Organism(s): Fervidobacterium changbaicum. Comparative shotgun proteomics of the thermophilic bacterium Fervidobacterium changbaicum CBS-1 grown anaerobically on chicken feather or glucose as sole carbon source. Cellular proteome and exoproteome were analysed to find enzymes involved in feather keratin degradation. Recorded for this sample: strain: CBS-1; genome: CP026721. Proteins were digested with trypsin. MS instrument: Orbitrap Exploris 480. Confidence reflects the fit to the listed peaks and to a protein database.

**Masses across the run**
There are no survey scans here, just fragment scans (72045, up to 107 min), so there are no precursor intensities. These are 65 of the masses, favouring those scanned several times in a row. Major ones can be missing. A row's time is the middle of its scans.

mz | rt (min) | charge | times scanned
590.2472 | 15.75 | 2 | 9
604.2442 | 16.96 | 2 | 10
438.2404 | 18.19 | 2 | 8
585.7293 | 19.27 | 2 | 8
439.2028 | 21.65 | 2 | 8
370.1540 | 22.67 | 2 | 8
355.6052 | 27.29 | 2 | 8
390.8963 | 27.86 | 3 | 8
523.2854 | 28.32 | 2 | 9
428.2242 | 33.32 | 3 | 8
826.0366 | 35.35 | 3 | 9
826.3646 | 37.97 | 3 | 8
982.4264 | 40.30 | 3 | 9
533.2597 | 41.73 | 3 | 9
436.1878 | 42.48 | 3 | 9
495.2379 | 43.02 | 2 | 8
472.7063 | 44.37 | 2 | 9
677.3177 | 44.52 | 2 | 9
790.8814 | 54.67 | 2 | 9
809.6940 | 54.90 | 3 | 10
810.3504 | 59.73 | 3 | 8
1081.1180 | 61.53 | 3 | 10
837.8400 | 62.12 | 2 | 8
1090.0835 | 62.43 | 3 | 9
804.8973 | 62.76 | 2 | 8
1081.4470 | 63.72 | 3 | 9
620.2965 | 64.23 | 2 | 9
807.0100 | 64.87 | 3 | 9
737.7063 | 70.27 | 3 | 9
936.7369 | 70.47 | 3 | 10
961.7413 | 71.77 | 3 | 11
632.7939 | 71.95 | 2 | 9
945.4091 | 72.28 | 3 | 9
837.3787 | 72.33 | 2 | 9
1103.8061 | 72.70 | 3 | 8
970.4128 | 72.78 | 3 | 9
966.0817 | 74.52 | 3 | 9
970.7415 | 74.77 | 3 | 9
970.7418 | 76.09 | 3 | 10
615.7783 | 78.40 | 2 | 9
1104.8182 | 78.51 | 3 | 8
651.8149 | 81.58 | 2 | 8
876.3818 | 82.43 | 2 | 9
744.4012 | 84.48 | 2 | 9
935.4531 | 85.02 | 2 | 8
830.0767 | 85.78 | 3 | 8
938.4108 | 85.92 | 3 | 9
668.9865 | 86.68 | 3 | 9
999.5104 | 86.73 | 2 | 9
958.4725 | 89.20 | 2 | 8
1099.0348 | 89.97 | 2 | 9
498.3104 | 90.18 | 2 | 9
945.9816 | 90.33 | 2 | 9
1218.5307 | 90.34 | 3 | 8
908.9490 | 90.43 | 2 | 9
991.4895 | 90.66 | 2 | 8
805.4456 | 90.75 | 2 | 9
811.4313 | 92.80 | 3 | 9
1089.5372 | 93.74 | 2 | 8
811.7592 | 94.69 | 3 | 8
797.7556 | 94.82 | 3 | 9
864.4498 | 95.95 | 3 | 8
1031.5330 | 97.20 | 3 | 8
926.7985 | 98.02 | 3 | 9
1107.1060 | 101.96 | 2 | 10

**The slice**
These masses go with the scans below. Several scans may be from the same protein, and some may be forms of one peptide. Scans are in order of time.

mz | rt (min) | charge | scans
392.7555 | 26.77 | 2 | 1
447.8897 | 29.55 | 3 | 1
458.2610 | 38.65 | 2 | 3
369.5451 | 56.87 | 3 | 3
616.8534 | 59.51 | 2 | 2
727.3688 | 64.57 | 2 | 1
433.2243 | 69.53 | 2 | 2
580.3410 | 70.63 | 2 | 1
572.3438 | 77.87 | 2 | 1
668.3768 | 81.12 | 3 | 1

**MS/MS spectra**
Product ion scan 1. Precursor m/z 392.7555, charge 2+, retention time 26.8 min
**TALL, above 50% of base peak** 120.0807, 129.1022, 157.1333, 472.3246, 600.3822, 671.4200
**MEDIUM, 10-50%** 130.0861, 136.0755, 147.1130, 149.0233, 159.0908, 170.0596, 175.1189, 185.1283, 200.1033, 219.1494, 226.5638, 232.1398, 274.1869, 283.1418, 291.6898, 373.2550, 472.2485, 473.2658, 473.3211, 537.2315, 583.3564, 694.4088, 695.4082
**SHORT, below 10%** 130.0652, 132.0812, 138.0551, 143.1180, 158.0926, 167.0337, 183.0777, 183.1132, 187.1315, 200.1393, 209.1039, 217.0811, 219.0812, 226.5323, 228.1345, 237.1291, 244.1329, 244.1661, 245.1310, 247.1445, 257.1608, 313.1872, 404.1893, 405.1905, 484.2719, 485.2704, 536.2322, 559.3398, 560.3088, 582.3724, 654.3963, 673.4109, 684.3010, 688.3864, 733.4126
Plausible peptides: {"IAQVVVR": "99%"}
Source protein: TldD/PmbA family protein (CBS1_07075, A0ABX5QSL0)
Fragment matches:
| m/z | ion |
|---|---|
| 157.1333 | a2 |
| 158.0926 | y1-NH3 |
| 175.1189 | y1 |
| 185.1283 | b2 |
| 200.1033 | internal AQ |
| 200.1393 | internal QV-CO |
| 228.1345 | internal QV |
| 257.1608 | y2-NH3 |
| 274.1869 | y2 |
| 313.1872 | b3 |
| 373.2550 | y3 |
| 472.3246 | y4 |
| 583.3564 | y5-NH3 |
| 600.3822 | y5 |
| 654.3963 | y6-NH3 |
| 671.4200 | y6 |

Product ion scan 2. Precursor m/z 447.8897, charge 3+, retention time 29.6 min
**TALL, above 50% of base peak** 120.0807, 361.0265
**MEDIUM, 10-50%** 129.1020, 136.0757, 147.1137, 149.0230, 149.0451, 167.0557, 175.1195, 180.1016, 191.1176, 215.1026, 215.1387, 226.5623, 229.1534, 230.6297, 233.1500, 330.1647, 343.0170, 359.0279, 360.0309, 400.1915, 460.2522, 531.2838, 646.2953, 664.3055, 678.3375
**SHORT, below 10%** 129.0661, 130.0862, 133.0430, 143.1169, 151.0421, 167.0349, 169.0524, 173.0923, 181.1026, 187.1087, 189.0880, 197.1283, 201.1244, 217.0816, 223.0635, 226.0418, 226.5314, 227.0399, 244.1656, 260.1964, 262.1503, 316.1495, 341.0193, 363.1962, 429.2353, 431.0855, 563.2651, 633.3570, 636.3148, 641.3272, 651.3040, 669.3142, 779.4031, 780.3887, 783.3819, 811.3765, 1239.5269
Plausible peptides: {"RQDYTFAPTSR": "99%"}
Source protein: TldD/PmbA family protein (CBS1_07075, A0ABX5QSL0)
Fragment matches:
| m/z | ion |
|---|---|
| 120.0807 | immonium F |
| 136.0757 | immonium Y |
| 175.1195 | y1 |
| 230.6297 | y4^2 |
| 262.1503 | y2 |
| 363.1962 | y3 |
| 400.1915 | b3 |
| 460.2522 | y4 |
| 531.2838 | y5 |
| 563.2651 | b4 |
| 636.3148 | a5 |
| 646.2953 | b5-H2O |
| 664.3055 | b5 |
| 779.4031 | y7 |
| 783.3819 | a6 |
| 811.3765 | b6 |

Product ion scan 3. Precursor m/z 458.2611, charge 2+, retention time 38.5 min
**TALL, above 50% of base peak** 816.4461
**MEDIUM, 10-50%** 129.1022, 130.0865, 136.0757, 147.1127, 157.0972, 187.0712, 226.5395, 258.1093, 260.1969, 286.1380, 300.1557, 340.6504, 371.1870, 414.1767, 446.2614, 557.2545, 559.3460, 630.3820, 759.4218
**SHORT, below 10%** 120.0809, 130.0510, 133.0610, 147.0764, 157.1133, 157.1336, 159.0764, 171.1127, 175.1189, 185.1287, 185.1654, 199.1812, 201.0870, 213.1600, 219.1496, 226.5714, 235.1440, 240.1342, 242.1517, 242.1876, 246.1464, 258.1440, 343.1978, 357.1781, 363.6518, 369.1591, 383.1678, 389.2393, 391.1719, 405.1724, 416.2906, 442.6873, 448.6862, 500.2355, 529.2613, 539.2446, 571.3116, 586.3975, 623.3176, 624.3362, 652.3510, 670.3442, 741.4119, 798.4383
Plausible peptides: {"VGEALGEIK": "99%"}
Source protein: TldD/PmbA family protein (CBS1_07075, A0ABX5QSL0)
Fragment matches:
| m/z | ion |
|---|---|
| 129.1022 | a2 |
| 130.0865 | y1-NH3 |
| 147.1127 | y1 |
| 157.0972 | b2 |
| 157.1336 | internal AL-CO |
| 159.0764 | internal GE-CO |
| 171.1127 | internal LG |
| 185.1287 | internal AL |
| 187.0712 | internal GE |
| 201.0870 | internal EA |
| 242.1517 | internal ALG |
| 242.1876 | y2-H2O |
| 258.1093 | internal GEA |
| 258.1440 | a3 |
| 260.1969 | y2 |
| 286.1380 | b3 |
| 300.1557 | internal LGE |
| 357.1781 | b4 |
| 389.2393 | y3 |
| 446.2614 | y4 |
| 559.3460 | y5 |
| 630.3820 | y6 |
| 741.4119 | y7-H2O |
| 759.4218 | y7 |
| 798.4383 | y8-H2O |
| 816.4461 | y8 |

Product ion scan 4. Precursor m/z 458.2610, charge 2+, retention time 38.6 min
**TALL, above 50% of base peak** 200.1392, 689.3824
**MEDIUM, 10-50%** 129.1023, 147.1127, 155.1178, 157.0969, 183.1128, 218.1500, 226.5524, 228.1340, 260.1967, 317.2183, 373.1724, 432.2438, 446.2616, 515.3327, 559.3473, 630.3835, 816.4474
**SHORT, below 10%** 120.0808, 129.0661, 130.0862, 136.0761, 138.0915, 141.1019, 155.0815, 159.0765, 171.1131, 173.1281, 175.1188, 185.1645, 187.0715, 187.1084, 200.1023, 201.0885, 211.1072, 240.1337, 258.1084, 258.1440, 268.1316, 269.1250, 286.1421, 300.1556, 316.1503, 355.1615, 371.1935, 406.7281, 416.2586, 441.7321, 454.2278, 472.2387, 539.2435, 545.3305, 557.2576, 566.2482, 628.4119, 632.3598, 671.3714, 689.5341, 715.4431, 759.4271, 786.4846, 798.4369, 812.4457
The same precursor as scan 3 and at about the same time. Recurring here: that scan's b3, y1, y2, y4, y5, y6, y7 and y8.
Plausible peptides: {"VGEALGEIK": "99%"}
Source protein: TldD/PmbA family protein (CBS1_07075, A0ABX5QSL0)
Fragment matches:
| m/z | ion |
|---|---|
| 129.1023 | a2 |
| 130.0862 | y1-NH3 |
| 147.1127 | y1 |
| 157.0969 | b2 |
| 258.1084 | internal GEA |
| 258.1440 | a3 |
| 260.1967 | y2 |
| 268.1316 | b3-H2O |
| 286.1421 | b3 |
| 300.1556 | internal LGE |
| 371.1935 | internal GEAL |
| 446.2616 | y4 |
| 559.3473 | y5 |
| 630.3835 | y6 |
| 759.4271 | y7 |
| 798.4369 | y8-H2O |
| 816.4474 | y8 |

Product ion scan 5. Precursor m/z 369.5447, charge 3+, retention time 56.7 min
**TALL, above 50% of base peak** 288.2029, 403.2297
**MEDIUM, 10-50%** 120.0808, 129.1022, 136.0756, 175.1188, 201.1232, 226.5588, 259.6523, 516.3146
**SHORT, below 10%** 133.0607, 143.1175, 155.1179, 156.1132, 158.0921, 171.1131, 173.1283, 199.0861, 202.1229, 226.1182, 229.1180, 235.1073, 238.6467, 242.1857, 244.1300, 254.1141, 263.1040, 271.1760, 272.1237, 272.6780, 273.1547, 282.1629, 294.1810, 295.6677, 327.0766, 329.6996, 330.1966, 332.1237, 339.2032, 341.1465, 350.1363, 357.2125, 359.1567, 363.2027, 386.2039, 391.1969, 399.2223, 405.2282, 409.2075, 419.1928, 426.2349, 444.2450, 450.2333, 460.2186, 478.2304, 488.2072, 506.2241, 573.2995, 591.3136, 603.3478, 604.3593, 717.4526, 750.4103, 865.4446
Plausible peptides: {"LKDFSIDLR": "99%"}
Source protein: TldD/PmbA family protein (CBS1_07075, A0ABX5QSL0)
Fragment matches:
| m/z | ion |
|---|---|
| 120.0808 | immonium F |
| 158.0921 | y1-NH3 |
| 173.1283 | internal SI-CO |
| 175.1188 | y1 |
| 201.1232 | internal SI |
| 229.1180 | internal ID |
| 235.1073 | internal FS |
| 242.1857 | b2 |
| 244.1300 | b4-NH3^2 |
| 263.1040 | internal DF |
| 271.1760 | y2-NH3 |
| 288.2029 | y2 |
| 332.1237 | internal DFS-H2O |
| 339.2032 | b3-H2O |
| 350.1363 | internal DFS |
| 357.2125 | b3 |
| 386.2039 | y3-NH3 |
| 391.1969 | internal KDF |
| 403.2297 | y3 |
| 478.2304 | internal KDFS |
| 516.3146 | y4 |
| 573.2995 | b5-H2O |
| 591.3136 | b5 |
| 603.3478 | y5 |
| 750.4103 | y6 |
| 865.4446 | y7 |

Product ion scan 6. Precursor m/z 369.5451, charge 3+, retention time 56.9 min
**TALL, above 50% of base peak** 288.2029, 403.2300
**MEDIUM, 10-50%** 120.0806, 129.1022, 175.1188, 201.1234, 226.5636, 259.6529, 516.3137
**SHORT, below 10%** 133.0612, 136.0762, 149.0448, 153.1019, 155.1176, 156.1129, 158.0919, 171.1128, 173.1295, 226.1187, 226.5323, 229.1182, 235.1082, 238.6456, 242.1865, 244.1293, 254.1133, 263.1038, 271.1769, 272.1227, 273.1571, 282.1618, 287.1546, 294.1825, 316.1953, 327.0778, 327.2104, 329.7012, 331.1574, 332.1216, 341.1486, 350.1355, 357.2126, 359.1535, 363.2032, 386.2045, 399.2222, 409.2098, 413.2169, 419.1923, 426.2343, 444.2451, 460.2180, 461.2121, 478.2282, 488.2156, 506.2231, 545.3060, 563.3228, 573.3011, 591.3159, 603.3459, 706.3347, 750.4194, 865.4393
The same precursor as scan 5 and at about the same time. Shared peaks include that scan's b5, y1, y2, y3, y4, y5, y6 and y7.
Plausible peptides: {"LKDFSIDLR": "98%"}
Source protein: TldD/PmbA family protein (CBS1_07075, A0ABX5QSL0)
Fragment matches:
| m/z | ion |
|---|---|
| 120.0806 | immonium F |
| 158.0919 | y1-NH3 |
| 173.1295 | internal SI-CO |
| 175.1188 | y1 |
| 201.1234 | internal SI |
| 229.1182 | internal ID |
| 235.1082 | internal FS |
| 242.1865 | b2 |
| 244.1293 | b4-NH3^2 |
| 263.1038 | internal DF |
| 271.1769 | y2-NH3 |
| 287.1546 | b5-H2O^2 |
| 288.2029 | y2 |
| 332.1216 | internal DFS-H2O |
| 350.1355 | internal DFS |
| 357.2126 | b3 |
| 386.2045 | y3-NH3 |
| 403.2300 | y3 |
| 478.2282 | internal KDFS |
| 516.3137 | y4 |
| 563.3228 | a5 |
| 573.3011 | b5-H2O |
| 591.3159 | b5 |
| 603.3459 | y5 |
| 750.4194 | y6 |
| 865.4393 | y7 |

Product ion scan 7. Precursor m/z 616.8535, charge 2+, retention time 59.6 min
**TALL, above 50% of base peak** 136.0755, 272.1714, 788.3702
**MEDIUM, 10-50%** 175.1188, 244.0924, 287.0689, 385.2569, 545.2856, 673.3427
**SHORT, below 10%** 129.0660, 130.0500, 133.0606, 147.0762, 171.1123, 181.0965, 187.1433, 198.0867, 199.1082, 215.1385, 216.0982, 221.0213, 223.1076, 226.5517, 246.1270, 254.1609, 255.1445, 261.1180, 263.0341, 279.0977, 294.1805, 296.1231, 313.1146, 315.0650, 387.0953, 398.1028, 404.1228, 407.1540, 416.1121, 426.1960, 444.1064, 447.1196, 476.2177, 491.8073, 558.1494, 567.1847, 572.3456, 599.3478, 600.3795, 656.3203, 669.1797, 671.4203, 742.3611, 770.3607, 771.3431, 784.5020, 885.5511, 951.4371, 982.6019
Relative to scan 1, the neutral mass is about 448.20 Da heavier. Recurring here: that scan's y1, y5 and y6.
Plausible peptides: {"YSPTIAQVVVR": "99%"}
Source protein: TldD/PmbA family protein (CBS1_07075, A0ABX5QSL0)
Fragment matches:
| m/z | ion |
|---|---|
| 136.0755 | immonium Y |
| 175.1188 | y1 |
| 223.1076 | a2 |
| 491.8073 | y9^2 |
| 600.3795 | y5 |
| 671.4203 | y6 |
| 784.5020 | y7 |
| 885.5511 | y8 |
| 982.6019 | y9 |

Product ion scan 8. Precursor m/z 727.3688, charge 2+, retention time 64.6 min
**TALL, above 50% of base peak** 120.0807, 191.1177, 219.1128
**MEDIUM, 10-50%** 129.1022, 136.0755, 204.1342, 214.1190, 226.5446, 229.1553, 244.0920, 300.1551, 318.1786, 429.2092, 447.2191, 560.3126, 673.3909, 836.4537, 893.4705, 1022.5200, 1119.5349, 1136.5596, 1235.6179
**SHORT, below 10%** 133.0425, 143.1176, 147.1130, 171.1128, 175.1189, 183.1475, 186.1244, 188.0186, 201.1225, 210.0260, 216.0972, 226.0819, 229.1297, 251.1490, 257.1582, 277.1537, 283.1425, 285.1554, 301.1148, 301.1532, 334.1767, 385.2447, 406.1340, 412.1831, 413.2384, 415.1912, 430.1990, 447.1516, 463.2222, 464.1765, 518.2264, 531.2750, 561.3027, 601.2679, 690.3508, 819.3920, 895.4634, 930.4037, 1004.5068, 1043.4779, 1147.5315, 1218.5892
Plausible peptides: {"FAVNEGYLIENGK": "99%"}
Source protein: TldD/PmbA family protein (CBS1_07075, A0ABX5QSL0)
Fragment matches:
| m/z | ion |
|---|---|
| 120.0807 | immonium F |
| 129.1022 | y1-H2O |
| 136.0755 | immonium Y |
| 143.1176 | internal AV-CO |
| 147.1130 | y1 |
| 171.1128 | internal AV |
| 186.1244 | y2-H2O |
| 191.1177 | a2 |
| 204.1342 | y2 |
| 214.1190 | internal VN |
| 216.0972 | internal NE-CO |
| 219.1128 | b2 |
| 226.0819 | internal NE-H2O |
| 244.0920 | internal NE |
| 277.1537 | internal YL |
| 285.1554 | internal AVN |
| 301.1148 | internal NEG |
| 301.1532 | y3-NH3 |
| 318.1786 | b3 |
| 334.1767 | internal GYL |
| 415.1912 | b4-NH3 |
| 429.2092 | y4-H2O |
| 430.1990 | y4-NH3 |
| 447.2191 | y4 |
| 463.2222 | internal EGYL |
| 464.1765 | internal NEGY |
| 560.3126 | y5 |
| 601.2679 | b6-NH3 |
| 673.3909 | y6 |
| 836.4537 | y7 |
| 893.4705 | y8 |
| 1004.5068 | y9-H2O |
| 1022.5200 | y9 |
| 1119.5349 | b10-NH3 |
| 1136.5596 | b10 |
| 1218.5892 | y11-NH3 |
| 1235.6179 | y11 |

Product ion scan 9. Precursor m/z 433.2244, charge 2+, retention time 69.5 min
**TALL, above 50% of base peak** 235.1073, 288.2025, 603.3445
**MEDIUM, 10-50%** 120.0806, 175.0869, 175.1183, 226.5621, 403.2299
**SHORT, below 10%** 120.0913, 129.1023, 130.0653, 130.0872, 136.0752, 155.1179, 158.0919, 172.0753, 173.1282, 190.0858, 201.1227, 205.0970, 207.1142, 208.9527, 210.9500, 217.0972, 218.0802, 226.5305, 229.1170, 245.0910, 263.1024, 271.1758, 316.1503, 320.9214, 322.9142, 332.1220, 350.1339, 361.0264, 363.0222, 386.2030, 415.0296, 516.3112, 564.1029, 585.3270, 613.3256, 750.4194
Plausible peptides: {"DFSIDLR": "50%", "DFSIDIR": "50%"}
Source protein: TldD/PmbA family protein (CBS1_07075, A0ABX5QSL0)
Fragment matches (best match):
| m/z | ion |
|---|---|
| 120.0806 | immonium F |
| 158.0919 | y1-NH3 |
| 173.1282 | internal SI-CO |
| 175.1183 | y1 |
| 201.1227 | internal SI |
| 229.1170 | internal ID |
| 235.1073 | a2 |
| 245.0910 | b2-H2O |
| 263.1024 | b2 |
| 271.1758 | y2-NH3 |
| 288.2025 | y2 |
| 316.1503 | internal SID |
| 332.1220 | b3-H2O |
| 350.1339 | b3 |
| 386.2030 | y3-NH3 |
| 403.2299 | y3 |
| 516.3112 | y4 |
| 603.3445 | y5 |
| 750.4194 | y6 |

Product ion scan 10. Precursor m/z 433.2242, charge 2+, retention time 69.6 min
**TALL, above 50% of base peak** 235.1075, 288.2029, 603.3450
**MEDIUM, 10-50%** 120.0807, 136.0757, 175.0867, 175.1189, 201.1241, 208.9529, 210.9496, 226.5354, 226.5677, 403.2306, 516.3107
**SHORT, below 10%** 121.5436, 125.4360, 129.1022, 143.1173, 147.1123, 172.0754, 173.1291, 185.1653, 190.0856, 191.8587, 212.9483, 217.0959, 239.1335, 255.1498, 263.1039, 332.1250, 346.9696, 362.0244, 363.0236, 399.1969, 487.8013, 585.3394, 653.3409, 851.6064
Plausible peptides: {"DFSIDLR": "50%", "DFSIDIR": "50%"}
Source protein: TldD/PmbA family protein (CBS1_07075, A0ABX5QSL0)
Fragment matches (best match):
| m/z | ion |
|---|---|
| 120.0807 | immonium F |
| 173.1291 | internal SI-CO |
| 175.1189 | y1 |
| 201.1241 | internal SI |
| 235.1075 | a2 |
| 263.1039 | b2 |
| 288.2029 | y2 |
| 332.1250 | b3-H2O |
| 403.2306 | y3 |
| 516.3107 | y4 |
| 585.3394 | y5-H2O |
| 603.3450 | y5 |

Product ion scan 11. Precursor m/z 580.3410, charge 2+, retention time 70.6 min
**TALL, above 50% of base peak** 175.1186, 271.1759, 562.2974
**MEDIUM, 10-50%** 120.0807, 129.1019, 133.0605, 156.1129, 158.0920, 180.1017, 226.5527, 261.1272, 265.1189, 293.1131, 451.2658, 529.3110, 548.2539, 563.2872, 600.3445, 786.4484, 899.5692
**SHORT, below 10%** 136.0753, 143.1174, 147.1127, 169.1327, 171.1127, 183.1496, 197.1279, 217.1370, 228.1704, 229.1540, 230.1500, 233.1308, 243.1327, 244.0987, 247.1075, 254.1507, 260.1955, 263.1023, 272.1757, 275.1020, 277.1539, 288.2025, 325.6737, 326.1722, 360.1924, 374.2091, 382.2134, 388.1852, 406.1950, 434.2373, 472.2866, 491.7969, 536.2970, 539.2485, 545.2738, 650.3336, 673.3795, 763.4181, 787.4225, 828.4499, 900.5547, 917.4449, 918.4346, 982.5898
Plausible peptides: {"IM[+15.9949]LIENGILK": "90%"}
Source protein: TldD/PmbA family protein (CBS1_07075, A0ABX5QSL0)
Fragment matches:
| m/z | ion |
|---|---|
| 129.1019 | y1-H2O |
| 147.1127 | y1 |
| 197.1279 | b2-CH4SO |
| 233.1308 | a2 |
| 260.1955 | y2 |
| 261.1272 | b2 |
| 374.2091 | b3 |
| 673.3795 | y6 |
| 899.5692 | y8 |
| 982.5898 | y9-CH4SO |

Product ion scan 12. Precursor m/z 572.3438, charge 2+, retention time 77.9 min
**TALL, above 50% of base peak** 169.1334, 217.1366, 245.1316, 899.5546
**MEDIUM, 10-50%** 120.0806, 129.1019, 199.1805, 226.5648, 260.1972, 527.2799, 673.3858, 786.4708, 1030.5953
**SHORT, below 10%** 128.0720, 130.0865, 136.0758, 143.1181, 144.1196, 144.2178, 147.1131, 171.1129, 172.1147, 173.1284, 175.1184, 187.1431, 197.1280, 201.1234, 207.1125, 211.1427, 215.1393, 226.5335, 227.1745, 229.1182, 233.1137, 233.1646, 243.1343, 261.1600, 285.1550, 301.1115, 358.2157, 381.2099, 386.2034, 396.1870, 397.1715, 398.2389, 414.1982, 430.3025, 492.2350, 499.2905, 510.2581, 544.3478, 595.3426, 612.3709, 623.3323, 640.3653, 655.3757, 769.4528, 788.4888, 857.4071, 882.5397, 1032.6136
Relative to scan 11, this peptide measures about 15.99 Da lighter. Recurring here: scan 11's y1, y2, y6 and y8. Moved by the same mass: that scan's b2 to 245.1316, b3 to 358.2157.
Plausible peptides: {"IMLIENGILK": "99%"}
Source protein: TldD/PmbA family protein (CBS1_07075, A0ABX5QSL0)
Fragment matches:
| m/z | ion |
|---|---|
| 129.1019 | y1-H2O |
| 130.0865 | y1-NH3 |
| 143.1181 | internal GI-CO |
| 147.1131 | y1 |
| 171.1129 | internal GI |
| 199.1805 | internal LI-CO |
| 215.1393 | internal IE-CO |
| 217.1366 | a2 |
| 227.1745 | internal LI |
| 243.1343 | internal IE |
| 245.1316 | b2 |
| 260.1972 | y2 |
| 285.1550 | internal NGI |
| 301.1115 | internal ENG |
| 358.2157 | b3 |
| 398.2389 | internal NGIL |
| 414.1982 | internal IENG |
| 430.3025 | y4 |
| 544.3478 | y5 |
| 655.3757 | y6-H2O |
| 673.3858 | y6 |
| 786.4708 | y7 |
| 899.5546 | y8 |
| 1030.5953 | y9 |

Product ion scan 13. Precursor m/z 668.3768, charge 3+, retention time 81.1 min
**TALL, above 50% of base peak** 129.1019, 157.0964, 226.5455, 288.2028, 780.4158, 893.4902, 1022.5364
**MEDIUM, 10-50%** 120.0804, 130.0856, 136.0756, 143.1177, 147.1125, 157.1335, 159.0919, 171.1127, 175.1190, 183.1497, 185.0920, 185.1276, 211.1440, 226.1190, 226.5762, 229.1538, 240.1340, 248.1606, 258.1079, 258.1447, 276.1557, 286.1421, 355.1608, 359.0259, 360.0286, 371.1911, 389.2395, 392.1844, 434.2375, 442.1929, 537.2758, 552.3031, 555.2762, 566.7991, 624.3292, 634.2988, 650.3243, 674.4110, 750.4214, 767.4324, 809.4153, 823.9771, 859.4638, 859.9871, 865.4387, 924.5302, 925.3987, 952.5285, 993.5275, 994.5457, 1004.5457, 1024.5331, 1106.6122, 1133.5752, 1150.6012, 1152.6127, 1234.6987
Against scan 6, the neutral mass is about 896.50 Da heavier. The peaks in common include that scan's y1, y2, y6 and y7.
Plausible peptides: {"VGEALGEIKLKDFSIDLR": "99%"}
Source protein: TldD/PmbA family protein (CBS1_07075, A0ABX5QSL0)
Fragment matches:
| m/z | ion |
|---|---|
| 120.0804 | immonium F |
| 129.1019 | a2 |
| 157.0964 | b2 |
| 175.1190 | y1 |
| 258.1079 | internal GEA |
| 258.1447 | a3 |
| 286.1421 | b3 |
| 288.2028 | y2 |
| 371.1911 | internal GEAL |
| 674.4110 | y11^2 |
| 750.4214 | y6 |
| 767.4324 | y13^2 |
| 823.9771 | y14^2 |
| 865.4387 | y7 |
| 952.5285 | y17^2 |
| 993.5275 | y8 |
| 1106.6122 | y9 |
| 1234.6987 | y10 |

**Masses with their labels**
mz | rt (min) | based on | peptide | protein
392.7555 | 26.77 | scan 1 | IAQVVVR | TldD/PmbA family protein (A0ABX5QSL0)
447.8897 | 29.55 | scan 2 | RQDYTFAPTSR | TldD/PmbA family protein (A0ABX5QSL0)
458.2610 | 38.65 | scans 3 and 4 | VGEALGEIK | TldD/PmbA family protein (A0ABX5QSL0)
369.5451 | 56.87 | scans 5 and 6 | LKDFSIDLR | TldD/PmbA family protein (A0ABX5QSL0)
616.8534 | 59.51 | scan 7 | YSPTIAQVVVR | TldD/PmbA family protein (A0ABX5QSL0)
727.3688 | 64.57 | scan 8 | FAVNEGYLIENGK | TldD/PmbA family protein (A0ABX5QSL0)
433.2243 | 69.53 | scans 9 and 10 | DFSIDLR (I or L uncertain) | TldD/PmbA family protein (A0ABX5QSL0)
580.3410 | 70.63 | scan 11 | IM[+15.9949]LIENGILK | TldD/PmbA family protein (A0ABX5QSL0)
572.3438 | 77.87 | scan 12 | IMLIENGILK | TldD/PmbA family protein (A0ABX5QSL0)
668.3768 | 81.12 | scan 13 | VGEALGEIKLKDFSIDLR | TldD/PmbA family protein (A0ABX5QSL0)

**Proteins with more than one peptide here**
- Scans 1, 2, 3, 4, 5, 6, 7, 8, 9, 10, 11, 12 and 13: 9 peptides of TldD/PmbA family protein (CBS1_07075, A0ABX5QSL0). These scans cover residues 85-102, 138-148, 306-315, 337-347 and 390-402 of its 465 residues.